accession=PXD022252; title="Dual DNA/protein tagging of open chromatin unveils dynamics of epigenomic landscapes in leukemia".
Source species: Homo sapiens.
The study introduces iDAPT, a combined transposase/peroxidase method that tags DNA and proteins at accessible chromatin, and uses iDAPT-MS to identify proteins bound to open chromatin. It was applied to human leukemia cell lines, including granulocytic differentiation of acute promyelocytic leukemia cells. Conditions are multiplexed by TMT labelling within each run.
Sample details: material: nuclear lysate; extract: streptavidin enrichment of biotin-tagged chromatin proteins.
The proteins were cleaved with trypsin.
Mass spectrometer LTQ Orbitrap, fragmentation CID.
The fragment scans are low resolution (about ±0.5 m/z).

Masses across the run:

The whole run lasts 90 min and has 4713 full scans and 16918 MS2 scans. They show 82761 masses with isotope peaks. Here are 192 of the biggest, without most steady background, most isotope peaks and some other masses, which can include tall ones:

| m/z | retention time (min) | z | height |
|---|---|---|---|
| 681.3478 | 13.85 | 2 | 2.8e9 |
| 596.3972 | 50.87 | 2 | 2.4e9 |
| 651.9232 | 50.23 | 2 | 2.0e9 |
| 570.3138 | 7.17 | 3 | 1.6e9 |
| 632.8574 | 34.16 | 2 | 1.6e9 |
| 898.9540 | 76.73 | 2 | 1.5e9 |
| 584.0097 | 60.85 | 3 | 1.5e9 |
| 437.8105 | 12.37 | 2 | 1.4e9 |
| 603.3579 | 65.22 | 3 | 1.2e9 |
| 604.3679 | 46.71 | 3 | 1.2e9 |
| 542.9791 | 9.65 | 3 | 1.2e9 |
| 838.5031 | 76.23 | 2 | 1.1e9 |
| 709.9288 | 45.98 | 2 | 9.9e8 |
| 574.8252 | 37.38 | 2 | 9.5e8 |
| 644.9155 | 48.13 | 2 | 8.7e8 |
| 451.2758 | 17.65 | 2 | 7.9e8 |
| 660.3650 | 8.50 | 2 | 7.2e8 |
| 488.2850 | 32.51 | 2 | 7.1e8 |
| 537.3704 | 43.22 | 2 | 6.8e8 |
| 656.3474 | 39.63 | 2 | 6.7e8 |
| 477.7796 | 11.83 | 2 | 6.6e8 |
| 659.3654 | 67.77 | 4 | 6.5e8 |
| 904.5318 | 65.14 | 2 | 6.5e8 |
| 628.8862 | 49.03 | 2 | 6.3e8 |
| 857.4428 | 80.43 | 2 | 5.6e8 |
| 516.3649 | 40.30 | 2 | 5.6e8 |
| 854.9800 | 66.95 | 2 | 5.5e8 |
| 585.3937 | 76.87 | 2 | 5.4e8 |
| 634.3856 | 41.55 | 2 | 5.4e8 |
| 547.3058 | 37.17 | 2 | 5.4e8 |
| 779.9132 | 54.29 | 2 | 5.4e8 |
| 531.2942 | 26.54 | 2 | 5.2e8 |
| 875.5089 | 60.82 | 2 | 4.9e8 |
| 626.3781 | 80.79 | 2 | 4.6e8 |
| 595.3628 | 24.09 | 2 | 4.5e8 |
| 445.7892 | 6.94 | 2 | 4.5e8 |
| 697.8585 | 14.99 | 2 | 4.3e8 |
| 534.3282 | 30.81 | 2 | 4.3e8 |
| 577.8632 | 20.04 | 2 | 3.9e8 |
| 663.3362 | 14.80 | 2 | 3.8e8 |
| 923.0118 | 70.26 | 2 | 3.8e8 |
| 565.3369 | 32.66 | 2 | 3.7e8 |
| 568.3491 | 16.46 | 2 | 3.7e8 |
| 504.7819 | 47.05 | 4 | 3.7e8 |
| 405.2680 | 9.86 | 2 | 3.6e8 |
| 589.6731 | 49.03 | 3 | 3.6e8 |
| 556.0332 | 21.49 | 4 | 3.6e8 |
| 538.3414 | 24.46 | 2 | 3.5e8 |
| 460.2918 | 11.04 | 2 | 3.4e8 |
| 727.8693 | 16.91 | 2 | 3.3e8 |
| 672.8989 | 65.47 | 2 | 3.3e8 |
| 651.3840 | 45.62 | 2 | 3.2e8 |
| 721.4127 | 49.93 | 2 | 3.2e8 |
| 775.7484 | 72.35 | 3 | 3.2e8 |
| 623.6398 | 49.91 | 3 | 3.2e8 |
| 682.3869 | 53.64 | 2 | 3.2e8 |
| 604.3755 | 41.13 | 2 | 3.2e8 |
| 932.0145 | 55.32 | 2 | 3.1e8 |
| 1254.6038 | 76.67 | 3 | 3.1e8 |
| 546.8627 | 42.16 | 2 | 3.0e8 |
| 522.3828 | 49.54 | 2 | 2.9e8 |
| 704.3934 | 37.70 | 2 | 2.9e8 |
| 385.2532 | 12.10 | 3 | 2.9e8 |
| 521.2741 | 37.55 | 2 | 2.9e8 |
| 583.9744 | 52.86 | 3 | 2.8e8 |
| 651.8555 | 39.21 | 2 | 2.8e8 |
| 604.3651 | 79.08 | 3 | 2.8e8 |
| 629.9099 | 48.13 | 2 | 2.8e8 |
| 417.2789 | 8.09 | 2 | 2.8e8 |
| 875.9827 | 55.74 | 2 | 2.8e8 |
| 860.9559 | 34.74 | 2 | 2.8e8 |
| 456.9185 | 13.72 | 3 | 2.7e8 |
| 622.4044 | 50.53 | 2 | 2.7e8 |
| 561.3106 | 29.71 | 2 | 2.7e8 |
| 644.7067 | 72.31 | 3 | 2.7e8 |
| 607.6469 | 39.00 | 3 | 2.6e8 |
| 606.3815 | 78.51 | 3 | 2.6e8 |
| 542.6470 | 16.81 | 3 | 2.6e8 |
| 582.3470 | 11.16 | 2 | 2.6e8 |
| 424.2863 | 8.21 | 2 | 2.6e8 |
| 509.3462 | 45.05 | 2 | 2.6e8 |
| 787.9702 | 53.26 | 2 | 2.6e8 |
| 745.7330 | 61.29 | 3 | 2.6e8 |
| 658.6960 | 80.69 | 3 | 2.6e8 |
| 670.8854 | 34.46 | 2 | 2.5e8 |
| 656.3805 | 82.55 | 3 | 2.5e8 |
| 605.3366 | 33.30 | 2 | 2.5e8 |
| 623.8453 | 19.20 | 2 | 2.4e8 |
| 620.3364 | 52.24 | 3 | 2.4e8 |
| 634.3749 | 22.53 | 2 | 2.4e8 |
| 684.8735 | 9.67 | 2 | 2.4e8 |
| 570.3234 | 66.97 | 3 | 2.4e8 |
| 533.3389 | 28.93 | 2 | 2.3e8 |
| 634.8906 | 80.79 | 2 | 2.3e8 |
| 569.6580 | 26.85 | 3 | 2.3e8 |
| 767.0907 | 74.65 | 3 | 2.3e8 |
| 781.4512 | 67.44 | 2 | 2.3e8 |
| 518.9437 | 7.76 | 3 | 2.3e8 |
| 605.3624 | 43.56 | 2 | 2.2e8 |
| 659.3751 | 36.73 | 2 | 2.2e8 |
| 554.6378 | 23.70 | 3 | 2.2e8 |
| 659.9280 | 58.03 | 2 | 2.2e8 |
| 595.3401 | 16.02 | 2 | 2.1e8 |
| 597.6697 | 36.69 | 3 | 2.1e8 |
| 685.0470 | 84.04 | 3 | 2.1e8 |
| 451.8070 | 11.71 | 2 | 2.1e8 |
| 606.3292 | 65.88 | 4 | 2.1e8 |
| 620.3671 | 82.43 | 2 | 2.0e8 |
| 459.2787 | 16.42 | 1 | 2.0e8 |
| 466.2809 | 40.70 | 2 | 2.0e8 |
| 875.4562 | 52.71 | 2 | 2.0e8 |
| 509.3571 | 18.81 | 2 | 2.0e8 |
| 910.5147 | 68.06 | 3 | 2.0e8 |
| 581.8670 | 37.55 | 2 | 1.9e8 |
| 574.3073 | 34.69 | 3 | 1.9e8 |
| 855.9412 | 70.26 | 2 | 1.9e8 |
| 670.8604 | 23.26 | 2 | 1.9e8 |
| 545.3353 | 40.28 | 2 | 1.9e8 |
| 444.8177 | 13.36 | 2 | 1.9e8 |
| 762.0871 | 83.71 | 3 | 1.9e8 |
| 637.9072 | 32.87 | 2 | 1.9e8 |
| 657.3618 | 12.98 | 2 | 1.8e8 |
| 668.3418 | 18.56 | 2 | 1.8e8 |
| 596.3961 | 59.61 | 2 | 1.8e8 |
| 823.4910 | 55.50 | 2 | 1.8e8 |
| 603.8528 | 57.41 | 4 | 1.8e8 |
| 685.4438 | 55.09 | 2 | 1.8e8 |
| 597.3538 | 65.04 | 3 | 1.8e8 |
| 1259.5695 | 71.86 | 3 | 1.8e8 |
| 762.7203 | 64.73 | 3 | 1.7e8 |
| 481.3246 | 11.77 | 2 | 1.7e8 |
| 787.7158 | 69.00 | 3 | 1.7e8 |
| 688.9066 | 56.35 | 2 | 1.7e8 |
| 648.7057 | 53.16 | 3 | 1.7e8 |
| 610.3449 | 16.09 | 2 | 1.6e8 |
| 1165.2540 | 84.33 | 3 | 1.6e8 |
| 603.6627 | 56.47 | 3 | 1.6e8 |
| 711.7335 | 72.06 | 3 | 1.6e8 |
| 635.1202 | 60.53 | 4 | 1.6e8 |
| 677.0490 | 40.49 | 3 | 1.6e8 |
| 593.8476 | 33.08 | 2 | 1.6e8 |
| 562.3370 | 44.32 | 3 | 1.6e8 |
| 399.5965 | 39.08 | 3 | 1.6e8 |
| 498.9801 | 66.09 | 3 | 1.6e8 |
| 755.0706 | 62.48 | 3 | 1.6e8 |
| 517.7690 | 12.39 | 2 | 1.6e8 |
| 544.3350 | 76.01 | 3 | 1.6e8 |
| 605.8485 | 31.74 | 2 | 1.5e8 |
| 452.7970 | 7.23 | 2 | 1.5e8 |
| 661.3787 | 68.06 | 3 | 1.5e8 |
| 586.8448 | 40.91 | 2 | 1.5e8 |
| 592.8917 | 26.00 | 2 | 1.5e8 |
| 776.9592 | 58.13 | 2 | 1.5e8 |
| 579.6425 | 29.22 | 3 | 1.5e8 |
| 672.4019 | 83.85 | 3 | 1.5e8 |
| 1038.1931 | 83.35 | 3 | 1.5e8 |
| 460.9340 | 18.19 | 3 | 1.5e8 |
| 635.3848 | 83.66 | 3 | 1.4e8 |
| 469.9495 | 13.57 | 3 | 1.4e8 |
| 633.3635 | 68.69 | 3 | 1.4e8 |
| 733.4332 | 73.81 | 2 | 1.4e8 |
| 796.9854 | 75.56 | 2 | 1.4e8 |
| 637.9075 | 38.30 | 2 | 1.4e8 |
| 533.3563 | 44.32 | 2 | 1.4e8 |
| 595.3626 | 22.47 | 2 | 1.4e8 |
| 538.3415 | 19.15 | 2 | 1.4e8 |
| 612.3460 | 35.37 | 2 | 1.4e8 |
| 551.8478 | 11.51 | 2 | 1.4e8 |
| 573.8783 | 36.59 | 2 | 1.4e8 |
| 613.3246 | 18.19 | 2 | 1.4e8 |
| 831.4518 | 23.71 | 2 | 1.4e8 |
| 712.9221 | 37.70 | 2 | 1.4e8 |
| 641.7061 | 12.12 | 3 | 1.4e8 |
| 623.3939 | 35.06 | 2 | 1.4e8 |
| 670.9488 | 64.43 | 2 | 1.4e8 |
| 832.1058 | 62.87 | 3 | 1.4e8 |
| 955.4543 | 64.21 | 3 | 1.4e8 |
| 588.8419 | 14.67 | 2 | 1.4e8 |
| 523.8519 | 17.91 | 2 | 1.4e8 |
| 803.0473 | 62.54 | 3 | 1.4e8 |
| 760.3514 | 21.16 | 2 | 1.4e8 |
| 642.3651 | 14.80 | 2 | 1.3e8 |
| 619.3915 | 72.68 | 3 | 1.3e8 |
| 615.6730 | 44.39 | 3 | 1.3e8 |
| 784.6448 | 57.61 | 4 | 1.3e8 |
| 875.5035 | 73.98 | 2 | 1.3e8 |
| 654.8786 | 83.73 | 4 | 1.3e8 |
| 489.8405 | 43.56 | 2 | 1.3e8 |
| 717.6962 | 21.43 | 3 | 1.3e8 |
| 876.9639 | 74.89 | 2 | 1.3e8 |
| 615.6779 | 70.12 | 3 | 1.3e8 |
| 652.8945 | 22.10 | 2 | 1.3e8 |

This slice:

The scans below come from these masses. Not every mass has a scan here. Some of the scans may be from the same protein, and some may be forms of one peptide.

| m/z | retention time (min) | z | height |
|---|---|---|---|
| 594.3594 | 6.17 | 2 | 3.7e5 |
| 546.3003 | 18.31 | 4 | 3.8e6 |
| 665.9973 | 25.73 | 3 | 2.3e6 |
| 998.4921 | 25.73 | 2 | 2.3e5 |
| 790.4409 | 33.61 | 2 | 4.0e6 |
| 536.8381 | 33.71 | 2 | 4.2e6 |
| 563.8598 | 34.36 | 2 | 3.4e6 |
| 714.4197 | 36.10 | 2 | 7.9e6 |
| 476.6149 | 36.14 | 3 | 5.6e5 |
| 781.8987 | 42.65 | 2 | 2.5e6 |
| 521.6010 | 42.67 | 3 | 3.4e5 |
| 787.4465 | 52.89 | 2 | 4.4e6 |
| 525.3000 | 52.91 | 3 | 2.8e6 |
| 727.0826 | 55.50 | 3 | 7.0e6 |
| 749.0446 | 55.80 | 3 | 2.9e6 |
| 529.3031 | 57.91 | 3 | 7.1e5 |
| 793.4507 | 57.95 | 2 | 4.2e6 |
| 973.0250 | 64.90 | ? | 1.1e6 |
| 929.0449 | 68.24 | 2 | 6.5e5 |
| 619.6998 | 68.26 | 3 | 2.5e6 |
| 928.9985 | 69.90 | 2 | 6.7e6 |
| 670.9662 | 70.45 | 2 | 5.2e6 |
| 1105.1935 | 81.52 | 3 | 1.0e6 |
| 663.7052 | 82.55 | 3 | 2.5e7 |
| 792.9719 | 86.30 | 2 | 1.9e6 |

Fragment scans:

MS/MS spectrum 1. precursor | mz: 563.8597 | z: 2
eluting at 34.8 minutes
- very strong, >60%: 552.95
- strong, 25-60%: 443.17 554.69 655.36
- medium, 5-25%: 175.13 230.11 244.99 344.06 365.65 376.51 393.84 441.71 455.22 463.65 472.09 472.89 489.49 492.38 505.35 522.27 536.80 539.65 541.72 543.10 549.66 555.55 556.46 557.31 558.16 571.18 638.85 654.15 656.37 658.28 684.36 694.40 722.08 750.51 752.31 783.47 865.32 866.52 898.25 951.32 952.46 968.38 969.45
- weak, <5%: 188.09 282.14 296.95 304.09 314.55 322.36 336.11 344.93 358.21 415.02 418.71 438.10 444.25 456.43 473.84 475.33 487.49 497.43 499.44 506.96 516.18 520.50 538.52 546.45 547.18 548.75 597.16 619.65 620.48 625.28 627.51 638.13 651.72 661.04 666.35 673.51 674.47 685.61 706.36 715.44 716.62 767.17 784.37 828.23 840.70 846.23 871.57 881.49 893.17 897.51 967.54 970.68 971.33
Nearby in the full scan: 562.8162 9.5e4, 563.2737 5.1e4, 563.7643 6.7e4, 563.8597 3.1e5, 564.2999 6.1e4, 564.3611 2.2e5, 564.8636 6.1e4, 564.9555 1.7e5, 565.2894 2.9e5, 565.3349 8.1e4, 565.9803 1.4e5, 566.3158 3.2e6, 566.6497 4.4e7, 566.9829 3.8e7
Fragment annotation:
* 175.13 = y(1)
* 344.06 = b(1)
* 443.17 = b(2)
* 444.25 = b(2) iso1
* 455.22 = y(4)-NH3
* 472.09 = y(4)
* 554.69 = prec-H2O^2
* 571.18 = y(5)
* 655.36 = b(4)
* 656.37 = b(4) iso1
* 666.35 = y(6)-H2O
* 684.36 = y(6)
* 752.31 = b(5)
* 783.47 = y(7)
* 784.37 = y(7) iso1
* 865.32 = b(6)
* 866.52 = b(6) iso1
* 952.46 = b(7)
Assignment: (+229.16)-NVLVPLSR, 99%

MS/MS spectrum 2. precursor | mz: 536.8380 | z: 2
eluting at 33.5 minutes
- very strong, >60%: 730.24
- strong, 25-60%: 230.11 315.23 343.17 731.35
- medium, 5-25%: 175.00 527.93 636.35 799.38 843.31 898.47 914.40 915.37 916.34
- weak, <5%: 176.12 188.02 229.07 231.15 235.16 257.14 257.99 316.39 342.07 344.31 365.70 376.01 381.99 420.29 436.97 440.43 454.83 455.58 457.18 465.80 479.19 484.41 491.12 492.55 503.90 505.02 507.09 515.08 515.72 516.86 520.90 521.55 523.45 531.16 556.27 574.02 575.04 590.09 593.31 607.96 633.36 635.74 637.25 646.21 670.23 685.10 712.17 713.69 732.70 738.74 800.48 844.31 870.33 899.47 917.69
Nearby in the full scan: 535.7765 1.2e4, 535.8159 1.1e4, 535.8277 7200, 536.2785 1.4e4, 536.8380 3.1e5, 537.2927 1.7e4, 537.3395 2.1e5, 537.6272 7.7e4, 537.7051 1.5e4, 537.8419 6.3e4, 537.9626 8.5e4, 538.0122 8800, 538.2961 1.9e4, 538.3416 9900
Fragment annotation:
* 175.00 = y(1)
* 257.14 = y(2)-NH3
* 315.23 = a(1)
* 343.17 = b(1)
* 365.70 = y(6)^2
* 527.93 = prec-H2O^2
* 633.36 = y(5)
* 636.35 = b(4)
* 637.25 = b(4) iso1
* 730.24 = y(6)
* 731.35 = y(6) iso1
* 799.38 = b(5)
* 800.48 = b(5) iso1
* 898.47 = b(6)
* 899.47 = b(6) iso1
Assignment: (+229.16)-LPPVYVR, 95%

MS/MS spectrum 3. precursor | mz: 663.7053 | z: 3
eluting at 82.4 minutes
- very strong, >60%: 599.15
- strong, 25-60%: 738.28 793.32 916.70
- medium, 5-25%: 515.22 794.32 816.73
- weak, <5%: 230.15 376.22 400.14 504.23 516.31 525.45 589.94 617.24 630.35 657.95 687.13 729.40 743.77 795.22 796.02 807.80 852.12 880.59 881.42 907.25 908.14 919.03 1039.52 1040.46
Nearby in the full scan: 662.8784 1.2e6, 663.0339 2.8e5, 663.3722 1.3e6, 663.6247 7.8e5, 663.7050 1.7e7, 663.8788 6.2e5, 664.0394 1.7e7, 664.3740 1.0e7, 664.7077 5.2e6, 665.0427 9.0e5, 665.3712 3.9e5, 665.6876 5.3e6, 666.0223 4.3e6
Fragment annotation: -
Assignment: no reliable match

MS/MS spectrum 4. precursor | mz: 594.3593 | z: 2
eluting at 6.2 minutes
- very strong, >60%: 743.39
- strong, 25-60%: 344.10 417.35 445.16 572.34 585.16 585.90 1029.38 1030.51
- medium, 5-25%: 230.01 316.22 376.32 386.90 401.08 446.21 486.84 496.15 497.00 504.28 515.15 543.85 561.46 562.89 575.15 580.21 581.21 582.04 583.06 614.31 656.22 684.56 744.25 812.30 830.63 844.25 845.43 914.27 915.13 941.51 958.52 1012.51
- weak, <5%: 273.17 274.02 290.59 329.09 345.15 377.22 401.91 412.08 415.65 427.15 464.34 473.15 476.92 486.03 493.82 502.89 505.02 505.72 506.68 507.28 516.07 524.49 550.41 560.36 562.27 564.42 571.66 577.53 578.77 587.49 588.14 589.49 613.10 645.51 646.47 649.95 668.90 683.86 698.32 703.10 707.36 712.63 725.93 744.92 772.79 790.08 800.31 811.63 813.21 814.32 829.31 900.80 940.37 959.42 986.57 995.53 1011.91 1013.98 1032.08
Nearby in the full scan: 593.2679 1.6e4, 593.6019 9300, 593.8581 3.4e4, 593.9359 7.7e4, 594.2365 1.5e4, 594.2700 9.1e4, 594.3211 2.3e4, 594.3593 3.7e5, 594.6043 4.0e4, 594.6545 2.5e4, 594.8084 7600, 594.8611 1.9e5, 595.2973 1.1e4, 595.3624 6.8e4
Fragment annotation:
* 316.22 = a(1)
* 344.10 = b(1)
* 376.32 = y(1)
* 377.22 = y(1) iso1
* 417.35 = a(2)
* 427.15 = b(2)-H2O
* 445.16 = b(2)
* 446.21 = b(2) iso1
* 504.28 = y(2)
* 575.15 = y(3)
* 585.16 = prec-H2O^2
* 743.39 = y(5)
* 744.25 = y(5) iso1
* 812.30 = b(6)
* 813.21 = b(6) iso1
* 844.25 = y(6)
* 845.43 = y(6) iso1
Assignment: (+229.16)-NTPAAQK(+229.16), 99%

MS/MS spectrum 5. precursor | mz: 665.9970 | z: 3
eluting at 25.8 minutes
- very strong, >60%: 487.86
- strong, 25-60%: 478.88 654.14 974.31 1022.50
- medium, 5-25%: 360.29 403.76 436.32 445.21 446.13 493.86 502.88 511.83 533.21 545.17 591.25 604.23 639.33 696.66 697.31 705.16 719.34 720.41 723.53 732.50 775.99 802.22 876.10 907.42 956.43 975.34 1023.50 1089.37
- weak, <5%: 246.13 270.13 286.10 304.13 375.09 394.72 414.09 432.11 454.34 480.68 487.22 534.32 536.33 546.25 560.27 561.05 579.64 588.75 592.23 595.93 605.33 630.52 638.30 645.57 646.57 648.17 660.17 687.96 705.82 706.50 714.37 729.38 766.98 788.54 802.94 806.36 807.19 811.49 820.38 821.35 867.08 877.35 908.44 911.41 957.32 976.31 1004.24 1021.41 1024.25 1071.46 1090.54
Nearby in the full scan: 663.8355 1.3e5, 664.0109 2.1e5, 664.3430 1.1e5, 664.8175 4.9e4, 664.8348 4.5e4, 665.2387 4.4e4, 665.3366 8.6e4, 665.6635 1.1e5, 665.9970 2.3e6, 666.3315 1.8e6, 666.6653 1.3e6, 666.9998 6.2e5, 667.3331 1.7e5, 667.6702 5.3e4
Fragment annotation:
* 246.13 = y(2)
* 375.09 = y(3)
* 403.76 = b(5)^2
* 446.13 = y(4)
* 478.88 = y(10)-H2O^2
* 487.86 = y(10)^2
* 511.83 = b(7)^2
* 533.21 = y(5)
* 534.32 = y(5) iso1
* 545.17 = y(11)^2
* 560.27 = b(8)^2
* 588.75 = b(9)^2
* 591.25 = b(3)
* 592.23 = b(3) iso1
* 595.93 = y(12)^2
* 604.23 = y(6)
* 605.33 = y(6) iso1
* 639.33 = y(13)^2
* 697.31 = b(11)^2
* 719.34 = b(4)
* 720.41 = b(4) iso1
* 723.53 = b(12)-H2O^2
* 732.50 = b(12)^2
* 775.99 = b(13)^2
* 806.36 = b(5)
* 807.19 = b(5) iso1
* 811.49 = b(14)^2
* 820.38 = y(8)
* 821.35 = y(8) iso1
* 907.42 = b(6)
* 908.44 = b(6) iso1
* 911.41 = b(16)^2
* 974.31 = y(10)
* 975.34 = y(10) iso1
* 1022.50 = b(7)
* 1023.50 = b(7) iso1
* 1089.37 = y(11)
* 1090.54 = y(11) iso1
Assignment: (+229.16)-TFLQSTDPGDTASAEAR, 99%

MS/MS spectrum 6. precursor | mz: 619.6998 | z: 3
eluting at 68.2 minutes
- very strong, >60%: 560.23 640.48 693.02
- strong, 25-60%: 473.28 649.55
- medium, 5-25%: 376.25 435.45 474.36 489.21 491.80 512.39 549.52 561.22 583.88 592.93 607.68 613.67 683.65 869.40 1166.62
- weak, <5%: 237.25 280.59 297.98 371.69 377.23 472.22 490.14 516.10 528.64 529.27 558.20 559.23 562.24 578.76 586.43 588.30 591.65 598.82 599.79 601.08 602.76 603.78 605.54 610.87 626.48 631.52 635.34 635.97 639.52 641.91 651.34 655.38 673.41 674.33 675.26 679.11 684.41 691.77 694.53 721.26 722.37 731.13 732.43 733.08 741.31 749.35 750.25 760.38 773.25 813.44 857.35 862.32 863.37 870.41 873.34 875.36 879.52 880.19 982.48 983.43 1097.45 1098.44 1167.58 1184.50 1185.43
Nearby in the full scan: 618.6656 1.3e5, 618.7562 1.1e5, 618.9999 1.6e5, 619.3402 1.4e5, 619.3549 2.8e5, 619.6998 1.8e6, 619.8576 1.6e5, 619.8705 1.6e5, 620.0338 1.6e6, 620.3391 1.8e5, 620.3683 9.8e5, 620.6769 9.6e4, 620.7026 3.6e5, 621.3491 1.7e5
Fragment annotation:
* 376.25 = y(1)
* 377.23 = y(1) iso1
* 473.28 = y(2)
* 474.36 = y(2) iso1
* 491.80 = b(7)^2
* 512.39 = b(3)
* 560.23 = y(3)
* 561.22 = y(3) iso1
* 583.88 = b(9)-H2O^2
* 592.93 = b(9)^2
* 640.48 = b(10)-H2O^2
* 649.55 = b(10)^2
* 655.38 = y(4)-H2O
* 693.02 = b(11)^2
* 722.37 = b(5)
* 869.40 = b(6)
* 870.41 = b(6) iso1
* 982.48 = b(7)
* 983.43 = b(7) iso1
* 1166.62 = b(9)-H2O
* 1184.50 = b(9)
* 1185.43 = b(9) iso1
Assignment: (+229.16)-PGQPLFLDSISPK(+229.16), 99%

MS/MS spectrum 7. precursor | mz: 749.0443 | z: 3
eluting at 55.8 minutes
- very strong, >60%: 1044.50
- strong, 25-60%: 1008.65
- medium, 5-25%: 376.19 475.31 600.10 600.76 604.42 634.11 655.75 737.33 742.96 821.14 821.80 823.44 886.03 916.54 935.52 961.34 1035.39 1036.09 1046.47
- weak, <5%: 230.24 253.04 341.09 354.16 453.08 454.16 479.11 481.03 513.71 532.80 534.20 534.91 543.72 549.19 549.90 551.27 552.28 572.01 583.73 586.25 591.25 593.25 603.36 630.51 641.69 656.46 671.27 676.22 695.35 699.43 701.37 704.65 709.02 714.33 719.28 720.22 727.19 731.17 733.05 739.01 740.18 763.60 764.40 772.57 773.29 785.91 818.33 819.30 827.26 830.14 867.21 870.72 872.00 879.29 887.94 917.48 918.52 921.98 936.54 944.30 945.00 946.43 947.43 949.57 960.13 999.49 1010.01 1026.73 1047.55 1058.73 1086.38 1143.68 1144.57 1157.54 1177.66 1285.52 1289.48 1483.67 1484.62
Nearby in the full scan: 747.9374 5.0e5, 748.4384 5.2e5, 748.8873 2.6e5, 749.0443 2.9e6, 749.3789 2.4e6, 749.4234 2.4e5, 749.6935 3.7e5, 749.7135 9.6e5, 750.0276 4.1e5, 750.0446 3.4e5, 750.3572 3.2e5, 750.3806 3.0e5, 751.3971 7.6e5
Fragment annotation:
* 551.27 = b(8)^2
* 600.76 = y(12)^2
* 604.42 = y(6)
* 699.43 = b(11)^2
* 719.28 = y(7)
* 720.22 = y(7) iso1
* 742.96 = prec-H2O^3
* 763.60 = b(12)^2
* 821.14 = b(13)^2
* 944.30 = y(9)
* 1035.39 = b(18)^2
* 1044.50 = b(7)
* 1143.68 = y(11)
* 1144.57 = y(11) iso1
Assignment: (+229.16)-RSQRN(+0.98)TAGAQPQDDSIGGR selected as M+1, 55% or (+229.16)-RSQ(+0.98)RNTAGAQPQDDSIGGR selected as M+1, 20% or (+229.16)-RSQRNTAGAQ(+0.98)PQDDSIGGR selected as M+1, 5%

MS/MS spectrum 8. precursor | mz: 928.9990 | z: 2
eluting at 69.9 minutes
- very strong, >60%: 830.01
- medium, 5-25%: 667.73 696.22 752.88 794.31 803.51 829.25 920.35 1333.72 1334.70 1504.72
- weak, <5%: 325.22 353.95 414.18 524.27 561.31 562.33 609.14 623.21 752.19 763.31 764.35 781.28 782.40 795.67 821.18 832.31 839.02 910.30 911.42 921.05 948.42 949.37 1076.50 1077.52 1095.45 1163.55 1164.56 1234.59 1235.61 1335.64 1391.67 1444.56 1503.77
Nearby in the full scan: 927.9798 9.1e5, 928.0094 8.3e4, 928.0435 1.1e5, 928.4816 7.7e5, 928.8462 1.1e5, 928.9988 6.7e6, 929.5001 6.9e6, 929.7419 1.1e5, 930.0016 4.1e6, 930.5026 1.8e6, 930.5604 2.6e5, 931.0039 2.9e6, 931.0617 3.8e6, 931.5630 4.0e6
Fragment annotation:
* 414.18 = b(2)
* 524.27 = y(5)
* 781.28 = y(8)
* 782.40 = y(8) iso1
* 803.51 = b(6)-NH3
* 1077.52 = y(12)-NH3
* 1163.55 = b(10)
* 1234.59 = b(11)
* 1333.72 = b(12)
* 1503.77 = b(14)
Assignment: (+229.16)-AIFTTGQGASAVGLTAY, 90%

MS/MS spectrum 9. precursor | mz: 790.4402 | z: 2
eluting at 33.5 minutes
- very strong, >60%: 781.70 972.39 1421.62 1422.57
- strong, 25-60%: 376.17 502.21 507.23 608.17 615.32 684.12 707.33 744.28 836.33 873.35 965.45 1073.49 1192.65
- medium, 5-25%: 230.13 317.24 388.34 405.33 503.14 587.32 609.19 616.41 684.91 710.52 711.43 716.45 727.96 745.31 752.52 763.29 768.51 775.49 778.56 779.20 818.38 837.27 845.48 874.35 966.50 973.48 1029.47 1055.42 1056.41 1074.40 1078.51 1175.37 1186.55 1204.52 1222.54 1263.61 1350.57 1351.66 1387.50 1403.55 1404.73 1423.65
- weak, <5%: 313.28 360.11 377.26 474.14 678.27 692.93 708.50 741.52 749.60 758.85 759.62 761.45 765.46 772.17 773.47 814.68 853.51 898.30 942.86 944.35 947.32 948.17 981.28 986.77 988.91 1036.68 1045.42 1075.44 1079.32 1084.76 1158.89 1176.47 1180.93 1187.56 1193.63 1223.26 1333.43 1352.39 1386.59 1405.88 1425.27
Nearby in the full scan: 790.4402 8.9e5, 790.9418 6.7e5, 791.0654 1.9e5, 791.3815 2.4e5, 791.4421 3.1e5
Fragment annotation:
* 317.24 = b(1)
* 360.11 = a(2)
* 376.17 = y(1)
* 377.26 = y(1) iso1
* 388.34 = b(2)
* 502.21 = b(3)
* 503.14 = b(3) iso1
* 507.23 = y(2)
* 587.32 = a(4)
* 608.17 = y(3)
* 609.19 = y(3) iso1
* 615.32 = b(4)
* 616.41 = b(4) iso1
* 707.33 = y(4)
* 708.50 = y(4) iso1
* 744.28 = b(5)
* 745.31 = b(5) iso1
* 781.70 = prec-H2O^2
* 818.38 = y(5)-H2O
* 836.33 = y(5)
* 837.27 = y(5) iso1
* 873.35 = b(6)
* 874.35 = b(6) iso1
* 965.45 = y(6)
* 966.50 = y(6) iso1
* 972.39 = b(7)
* 973.48 = b(7) iso1
* 1055.42 = b(8)-H2O
* 1073.49 = b(8)
* 1074.40 = b(8) iso1
* 1078.51 = y(7)
* 1079.32 = y(7) iso1
* 1186.55 = b(9)-H2O
* 1192.65 = y(8)
* 1193.63 = y(8) iso1
* 1204.52 = b(9)
* 1263.61 = y(9)
Assignment: (+229.16)-SANLEEVTMK(+229.16), 99%

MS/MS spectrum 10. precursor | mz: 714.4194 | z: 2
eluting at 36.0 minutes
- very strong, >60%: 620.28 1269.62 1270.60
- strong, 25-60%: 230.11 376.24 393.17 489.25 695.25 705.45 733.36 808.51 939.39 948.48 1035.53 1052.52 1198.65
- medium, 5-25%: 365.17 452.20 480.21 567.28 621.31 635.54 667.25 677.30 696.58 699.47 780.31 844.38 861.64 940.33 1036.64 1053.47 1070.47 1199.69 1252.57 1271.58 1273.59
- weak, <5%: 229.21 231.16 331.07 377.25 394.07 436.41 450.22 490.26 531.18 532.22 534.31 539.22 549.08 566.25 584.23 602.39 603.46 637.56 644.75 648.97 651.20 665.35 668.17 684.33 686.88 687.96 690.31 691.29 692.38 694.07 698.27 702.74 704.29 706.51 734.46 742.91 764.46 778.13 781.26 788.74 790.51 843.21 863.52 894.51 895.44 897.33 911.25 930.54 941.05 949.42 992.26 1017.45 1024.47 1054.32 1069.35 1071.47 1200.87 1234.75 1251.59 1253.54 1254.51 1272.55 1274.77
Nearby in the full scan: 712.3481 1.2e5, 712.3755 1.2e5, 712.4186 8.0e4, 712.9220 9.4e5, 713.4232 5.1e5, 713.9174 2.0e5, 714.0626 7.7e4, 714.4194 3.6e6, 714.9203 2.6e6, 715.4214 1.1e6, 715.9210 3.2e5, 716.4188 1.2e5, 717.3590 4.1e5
Fragment annotation:
* 365.17 = a(1)
* 376.24 = y(1)
* 377.25 = y(1) iso1
* 393.17 = b(1)
* 394.07 = b(1) iso1
* 452.20 = a(2)
* 480.21 = b(2)
* 489.25 = y(2)
* 490.26 = y(2) iso1
* 539.22 = a(3)
* 567.28 = b(3)
* 620.28 = y(3)
* 621.31 = y(3) iso1
* 667.25 = a(4)
* 677.30 = b(4)-H2O
* 695.25 = b(4)
* 705.45 = prec-H2O^2
* 733.36 = y(4)
* 734.46 = y(4) iso1
* 808.51 = b(5)
* 844.38 = y(5)-NH3
* 861.64 = y(5)
* 930.54 = y(6)-H2O
* 939.39 = b(6)
* 940.33 = b(6) iso1
* 948.48 = y(6)
* 949.42 = y(6) iso1
* 1017.45 = y(7)-H2O
* 1024.47 = a(7)
* 1035.53 = y(7)
* 1036.64 = y(7) iso1
* 1052.52 = b(7)
* 1053.47 = b(7) iso1
Assignment: (+229.16)-YSSQIMLK(+229.16), 99%

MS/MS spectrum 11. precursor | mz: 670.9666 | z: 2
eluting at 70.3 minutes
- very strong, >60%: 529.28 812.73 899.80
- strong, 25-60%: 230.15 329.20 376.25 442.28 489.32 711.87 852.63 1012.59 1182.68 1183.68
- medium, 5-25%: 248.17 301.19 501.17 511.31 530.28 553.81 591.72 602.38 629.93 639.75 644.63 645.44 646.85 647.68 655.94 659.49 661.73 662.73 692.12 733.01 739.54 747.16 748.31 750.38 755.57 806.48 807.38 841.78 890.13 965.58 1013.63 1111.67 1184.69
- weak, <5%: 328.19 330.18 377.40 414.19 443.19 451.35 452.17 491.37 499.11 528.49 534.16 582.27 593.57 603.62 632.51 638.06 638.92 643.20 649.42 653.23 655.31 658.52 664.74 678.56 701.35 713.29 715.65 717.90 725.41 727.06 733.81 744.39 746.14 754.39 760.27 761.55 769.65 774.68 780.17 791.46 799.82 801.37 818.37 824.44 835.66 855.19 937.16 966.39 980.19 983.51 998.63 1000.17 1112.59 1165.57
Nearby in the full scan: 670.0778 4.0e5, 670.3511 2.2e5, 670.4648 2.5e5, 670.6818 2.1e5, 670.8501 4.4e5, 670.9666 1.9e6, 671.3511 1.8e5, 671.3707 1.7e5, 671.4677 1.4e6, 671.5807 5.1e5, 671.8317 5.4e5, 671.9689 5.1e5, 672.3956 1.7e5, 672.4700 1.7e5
Fragment annotation:
* 301.19 = a(1)
* 329.20 = b(1)
* 376.25 = y(1)
* 377.40 = y(1) iso1
* 442.28 = b(2)
* 443.19 = b(2) iso1
* 489.32 = y(2)
* 511.31 = b(3)-H2O
* 529.28 = b(3)
* 530.28 = b(3) iso1
* 602.38 = y(3)
* 661.73 = prec-H2O^2
* 739.54 = b(5)
* 812.73 = y(5)
* 852.63 = b(6)
* 899.80 = y(6)
* 965.58 = b(7)
* 966.39 = b(7) iso1
* 1012.59 = y(7)
* 1013.63 = y(7) iso1
Assignment: (+229.16)-VLSPLIIK(+229.16), 99%

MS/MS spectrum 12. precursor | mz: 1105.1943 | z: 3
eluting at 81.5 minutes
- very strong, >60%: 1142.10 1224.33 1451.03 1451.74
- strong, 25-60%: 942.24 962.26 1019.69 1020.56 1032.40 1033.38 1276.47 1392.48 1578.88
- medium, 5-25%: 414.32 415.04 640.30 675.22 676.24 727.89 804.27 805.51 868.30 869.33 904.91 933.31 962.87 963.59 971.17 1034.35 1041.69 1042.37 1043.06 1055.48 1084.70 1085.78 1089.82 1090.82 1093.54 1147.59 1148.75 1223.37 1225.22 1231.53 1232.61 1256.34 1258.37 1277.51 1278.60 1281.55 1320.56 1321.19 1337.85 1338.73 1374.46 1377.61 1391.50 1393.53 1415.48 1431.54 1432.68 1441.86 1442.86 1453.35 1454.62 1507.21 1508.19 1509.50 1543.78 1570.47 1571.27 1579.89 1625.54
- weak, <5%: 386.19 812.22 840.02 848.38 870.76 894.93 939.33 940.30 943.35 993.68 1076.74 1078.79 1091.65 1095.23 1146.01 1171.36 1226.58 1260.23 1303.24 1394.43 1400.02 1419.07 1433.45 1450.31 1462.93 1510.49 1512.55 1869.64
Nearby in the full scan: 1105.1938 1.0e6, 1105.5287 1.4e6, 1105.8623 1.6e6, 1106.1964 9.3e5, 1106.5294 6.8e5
Fragment annotation:
* 386.19 = a(2)
* 414.32 = b(2)
* 640.30 = b(4)
* 675.22 = y(6)
* 804.27 = y(7)
* 868.30 = b(6)
* 933.31 = y(8)
* 939.33 = b(7)
* 962.26 = b(16)^2
* 1019.69 = b(17)^2
* 1032.40 = y(9)
* 1041.69 = y(19)^2
* 1147.59 = y(10)
* 1148.75 = y(10) iso1
* 1223.37 = y(22)^2
* 1231.53 = b(9)
* 1276.47 = y(11)
* 1277.51 = y(11) iso1
* 1320.56 = b(22)^2
* 1337.85 = y(24)^2
* 1374.46 = y(12)-NH3
* 1391.50 = y(12)
* 1451.03 = y(26)^2
* 1507.21 = y(27)^2
* 1570.47 = b(27)^2
Assignment: (+229.16)-AIPELDAYEAEGLALDDEDVEELTASQR and a sodium ion in place of a proton (+21.982 Da), position not fixed by the fragments, 90%

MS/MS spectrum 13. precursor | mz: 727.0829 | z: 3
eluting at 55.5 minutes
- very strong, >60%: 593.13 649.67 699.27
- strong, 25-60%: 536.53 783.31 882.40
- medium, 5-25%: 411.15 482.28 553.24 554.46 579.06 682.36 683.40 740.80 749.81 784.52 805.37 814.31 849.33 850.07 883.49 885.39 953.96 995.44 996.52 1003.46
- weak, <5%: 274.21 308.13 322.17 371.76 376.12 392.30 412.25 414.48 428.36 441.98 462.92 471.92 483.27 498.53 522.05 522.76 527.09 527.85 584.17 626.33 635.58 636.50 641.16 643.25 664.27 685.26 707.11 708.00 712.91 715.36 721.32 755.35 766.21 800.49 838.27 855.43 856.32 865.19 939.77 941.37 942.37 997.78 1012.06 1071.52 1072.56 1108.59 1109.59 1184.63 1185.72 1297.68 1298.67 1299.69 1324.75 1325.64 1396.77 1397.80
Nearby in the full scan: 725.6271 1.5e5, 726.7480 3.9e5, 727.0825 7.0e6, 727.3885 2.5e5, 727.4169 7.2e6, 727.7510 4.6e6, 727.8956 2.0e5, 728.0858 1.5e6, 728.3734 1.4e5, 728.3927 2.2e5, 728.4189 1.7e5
Fragment annotation:
* 274.21 = y(2)
* 322.17 = b(3)^2
* 392.30 = y(7)^2
* 411.15 = y(3)
* 412.25 = y(3) iso1
* 428.36 = b(5)^2
* 471.92 = b(6)^2
* 482.28 = y(4)
* 483.27 = y(4) iso1
* 536.53 = b(7)^2
* 553.24 = y(5)
* 593.13 = b(8)^2
* 649.67 = b(9)^2
* 682.36 = y(6)
* 683.40 = y(6) iso1
* 699.27 = b(10)^2
* 740.80 = b(11)-H2O^2 or b(11)-NH3^2
* 749.81 = b(11)^2
* 783.31 = y(7)
* 805.37 = b(12)-NH3^2 or b(12)-H2O^2
* 814.31 = b(12)^2
* 849.33 = b(13)^2
* 882.40 = y(8)
* 885.39 = b(14)^2
* 953.96 = b(15)^2
* 995.44 = y(9)
* 996.52 = y(9) iso1
* 1003.46 = b(16)^2
* 1071.52 = b(7)
* 1072.56 = b(7) iso1
* 1108.59 = y(10)
* 1109.59 = y(10) iso1
* 1184.63 = b(8)
* 1297.68 = b(9)
* 1298.67 = b(9) iso1
* 1396.77 = b(10)
* 1397.80 = b(10) iso1
Assignment: (+229.16)-RQEVISELLVTEAAHVR, 99%

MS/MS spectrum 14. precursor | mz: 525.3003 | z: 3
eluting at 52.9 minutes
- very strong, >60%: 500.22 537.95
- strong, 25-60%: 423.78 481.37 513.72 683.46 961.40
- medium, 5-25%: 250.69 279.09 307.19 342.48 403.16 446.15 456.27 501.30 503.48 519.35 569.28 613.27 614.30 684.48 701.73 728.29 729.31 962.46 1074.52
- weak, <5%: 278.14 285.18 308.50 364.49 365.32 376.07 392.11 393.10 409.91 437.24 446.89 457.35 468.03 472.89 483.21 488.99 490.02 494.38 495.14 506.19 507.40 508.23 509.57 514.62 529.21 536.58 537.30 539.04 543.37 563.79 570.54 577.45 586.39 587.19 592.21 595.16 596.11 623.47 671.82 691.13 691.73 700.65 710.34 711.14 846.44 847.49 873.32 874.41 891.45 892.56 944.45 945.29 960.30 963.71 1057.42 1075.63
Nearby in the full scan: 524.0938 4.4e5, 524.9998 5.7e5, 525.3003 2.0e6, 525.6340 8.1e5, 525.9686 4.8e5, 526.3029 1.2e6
Fragment annotation:
* 250.69 = y(4)^2
* 307.19 = y(5)^2
* 403.16 = y(3)
* 423.78 = b(5)^2
* 446.15 = y(7)^2
* 456.27 = b(2)
* 457.35 = b(2) iso1
* 481.37 = b(6)^2
* 500.22 = y(4)
* 501.30 = y(4) iso1
* 519.35 = prec-H2O^3
* 537.95 = b(7)^2
* 569.28 = b(3)
* 613.27 = y(5)
* 614.30 = y(5) iso1
* 683.46 = b(4)
* 684.48 = b(4) iso1
* 710.34 = y(6)-H2O
* 728.29 = y(6)
* 729.31 = y(6) iso1
* 846.44 = b(5)
* 847.49 = b(5) iso1
* 873.32 = y(7)-H2O
* 874.41 = y(7)-H2O iso1
* 891.45 = y(7)
* 892.56 = y(7) iso1
* 944.45 = b(6)-NH3
* 945.29 = b(6)-NH3 iso1
* 961.40 = b(6)
* 962.46 = b(6) iso1
* 1074.52 = b(7)
* 1075.63 = b(7) iso1
Assignment: (+229.16)-LIINYDLPNNR, 99%

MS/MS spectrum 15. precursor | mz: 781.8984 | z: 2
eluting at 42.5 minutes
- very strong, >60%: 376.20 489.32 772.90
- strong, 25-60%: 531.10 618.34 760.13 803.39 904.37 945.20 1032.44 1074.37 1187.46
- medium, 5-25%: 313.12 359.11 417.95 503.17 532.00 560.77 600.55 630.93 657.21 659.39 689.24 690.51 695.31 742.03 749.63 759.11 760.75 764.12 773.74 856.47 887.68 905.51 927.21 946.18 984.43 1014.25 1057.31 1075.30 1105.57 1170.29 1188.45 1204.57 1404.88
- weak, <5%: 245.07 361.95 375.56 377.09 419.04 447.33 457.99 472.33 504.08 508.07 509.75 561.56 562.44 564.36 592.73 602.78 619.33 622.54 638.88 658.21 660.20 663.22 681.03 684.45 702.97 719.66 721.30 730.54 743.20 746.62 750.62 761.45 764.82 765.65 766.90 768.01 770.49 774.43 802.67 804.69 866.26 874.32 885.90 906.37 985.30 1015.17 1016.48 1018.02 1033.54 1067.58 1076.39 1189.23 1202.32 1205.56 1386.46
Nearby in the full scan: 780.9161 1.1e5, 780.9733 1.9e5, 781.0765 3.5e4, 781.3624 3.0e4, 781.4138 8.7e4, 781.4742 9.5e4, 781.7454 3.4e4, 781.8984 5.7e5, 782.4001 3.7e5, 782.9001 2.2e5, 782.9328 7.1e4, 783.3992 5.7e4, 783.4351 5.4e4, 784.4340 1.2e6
Fragment annotation:
* 359.11 = y(1)-NH3
* 376.20 = y(1)
* 377.09 = y(1) iso1
* 417.95 = b(3)
* 419.04 = b(3) iso1
* 489.32 = y(2)
* 503.17 = a(4)
* 531.10 = b(4)
* 532.00 = b(4) iso1
* 618.34 = y(3)
* 619.33 = y(3) iso1
* 689.24 = y(4)
* 695.31 = y(10)^2
* 760.13 = b(6)
* 772.90 = prec-H2O^2
* 803.39 = y(5)
* 874.32 = b(7)
* 904.37 = y(6)
* 905.51 = y(6) iso1
* 927.21 = b(8)-H2O
* 945.20 = b(8)
* 946.18 = b(8) iso1
* 1032.44 = y(7)
* 1033.54 = y(7) iso1
* 1057.31 = b(9)-NH3
* 1074.37 = b(9)
* 1075.30 = b(9) iso1
* 1187.46 = b(10)
* 1188.45 = b(10) iso1
Assignment: (+42.01)-MEDIQTNAELK(+229.16), 99%

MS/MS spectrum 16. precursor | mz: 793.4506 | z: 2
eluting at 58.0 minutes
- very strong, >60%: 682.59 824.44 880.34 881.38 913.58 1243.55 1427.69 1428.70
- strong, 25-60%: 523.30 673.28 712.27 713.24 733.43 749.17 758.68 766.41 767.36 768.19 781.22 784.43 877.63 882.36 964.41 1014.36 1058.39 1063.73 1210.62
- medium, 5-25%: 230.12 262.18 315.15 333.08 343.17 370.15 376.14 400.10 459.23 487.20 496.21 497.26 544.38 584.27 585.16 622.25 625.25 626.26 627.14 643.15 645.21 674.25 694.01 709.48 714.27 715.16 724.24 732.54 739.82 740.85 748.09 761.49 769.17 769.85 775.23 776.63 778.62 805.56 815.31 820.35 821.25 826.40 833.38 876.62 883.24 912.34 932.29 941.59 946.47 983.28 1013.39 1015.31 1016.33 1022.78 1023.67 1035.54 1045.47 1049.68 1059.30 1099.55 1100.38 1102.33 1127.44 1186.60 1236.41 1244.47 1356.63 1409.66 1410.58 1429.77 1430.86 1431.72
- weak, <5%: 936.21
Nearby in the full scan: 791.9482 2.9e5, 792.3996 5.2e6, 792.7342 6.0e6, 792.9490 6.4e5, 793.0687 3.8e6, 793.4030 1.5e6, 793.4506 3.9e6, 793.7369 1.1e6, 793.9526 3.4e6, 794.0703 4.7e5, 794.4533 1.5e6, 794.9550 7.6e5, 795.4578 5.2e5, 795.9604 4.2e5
Fragment annotation:
* 315.15 = a(1)
* 343.17 = b(1)
* 376.14 = y(1)
* 400.10 = b(2)
* 459.23 = a(3)
* 487.20 = b(3)
* 523.30 = y(2)
* 544.38 = b(4)
* 622.25 = y(3) or y(10)^2
* 673.28 = b(5)
* 674.25 = b(5) iso1
* 709.48 = y(4)
* 766.41 = y(5)
* 784.43 = prec-H2O^2
* 820.35 = b(6)
* 821.25 = b(6) iso1
* 913.58 = y(6)
* 946.47 = b(8)-H2O
* 964.41 = b(8)
* 1035.54 = a(9)
* 1045.47 = b(9)-H2O
* 1063.73 = b(9)
* 1099.55 = y(8)
* 1100.38 = y(8) iso1
* 1186.60 = y(9)
* 1210.62 = b(10)
* 1243.55 = y(10)
* 1244.47 = y(10) iso1
Assignment: (+229.16)-IGSGEFGSVFK(+229.16), 99%

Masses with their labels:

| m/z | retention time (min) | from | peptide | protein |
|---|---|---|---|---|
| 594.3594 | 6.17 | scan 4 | (+229.16)-NTPAAQK(+229.16) | ZNF800 |
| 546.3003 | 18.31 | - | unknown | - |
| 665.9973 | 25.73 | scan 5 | (+229.16)-TFLQSTDPGDTASAEAR | IKZF3 |
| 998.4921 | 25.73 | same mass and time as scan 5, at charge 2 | (+229.16)-TFLQSTDPGDTASAEAR | IKZF3 |
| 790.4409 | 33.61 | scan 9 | (+229.16)-SANLEEVTMK(+229.16) | DEK |
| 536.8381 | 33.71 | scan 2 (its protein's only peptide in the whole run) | (+229.16)-LPPVYVR | EP400 (rests on one peptide) |
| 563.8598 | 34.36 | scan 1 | (+229.16)-NVLVPLSR | ZNF800 |
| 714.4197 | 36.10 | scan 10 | (+229.16)-YSSQIMLK(+229.16) | ZNF800 |
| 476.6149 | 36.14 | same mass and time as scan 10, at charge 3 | (+229.16)-YSSQIMLK(+229.16) | ZNF800 |
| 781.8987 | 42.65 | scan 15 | (+42.01)-MEDIQTNAELK(+229.16) | IKZF3 |
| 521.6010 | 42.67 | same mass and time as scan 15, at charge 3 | (+42.01)-MEDIQTNAELK(+229.16) | IKZF3 |
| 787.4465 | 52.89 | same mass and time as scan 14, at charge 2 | (+229.16)-LIINYDLPNNR | EIF4A3 |
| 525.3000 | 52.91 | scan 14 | (+229.16)-LIINYDLPNNR | EIF4A3 |
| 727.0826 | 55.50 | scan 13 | (+229.16)-RQEVISELLVTEAAHVR | ARHGEF1 |
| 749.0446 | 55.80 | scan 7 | (+229.16)-RSQRN(+0.98)TAGAQPQDDSIGGR selected as M+1 (uncertain) | TRIP12, if the peptide is right |
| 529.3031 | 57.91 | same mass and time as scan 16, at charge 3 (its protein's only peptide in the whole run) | (+229.16)-IGSGEFGSVFK(+229.16) | WEE1 (rests on one peptide) |
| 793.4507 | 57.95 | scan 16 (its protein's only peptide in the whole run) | (+229.16)-IGSGEFGSVFK(+229.16) | WEE1 (rests on one peptide) |
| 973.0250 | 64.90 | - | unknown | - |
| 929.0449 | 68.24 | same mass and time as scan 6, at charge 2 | (+229.16)-PGQPLFLDSISPK(+229.16) | ZNF800 |
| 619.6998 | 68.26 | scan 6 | (+229.16)-PGQPLFLDSISPK(+229.16) | ZNF800 |
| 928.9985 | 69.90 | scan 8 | (+229.16)-AIFTTGQGASAVGLTAY | MCM2 |
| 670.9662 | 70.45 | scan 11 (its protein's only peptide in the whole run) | (+229.16)-VLSPLIIK(+229.16) | RNF169 (rests on one peptide) |
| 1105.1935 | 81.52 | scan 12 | (+229.16)-AIPELDAYEAEGLALDDEDVEELTASQR with a sodium ion in place of a proton (+21.982 Da) (unlocalised) | MCM2 |
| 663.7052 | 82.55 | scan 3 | unknown | - |
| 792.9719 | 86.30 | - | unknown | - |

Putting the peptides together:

- Scans 1, 4, 6 and 10: 4 peptides of Zinc finger protein 800 (ZNF800, Q2TB10). These scans cover residues 280-287, 326-338, 368-375 and 442-448 of its 664 residues.
- Scans 5 and 15: 2 peptides of Zinc finger protein Aiolos (IKZF3, Q9UKT9). These scans cover residues 1-11 and 226-242 of its 509 residues.
- Scans 8 and 12: 2 peptides of DNA replication licensing factor MCM2 (MCM2, P49736). These scans cover residues 83-110 and 543-559 of its 904 residues.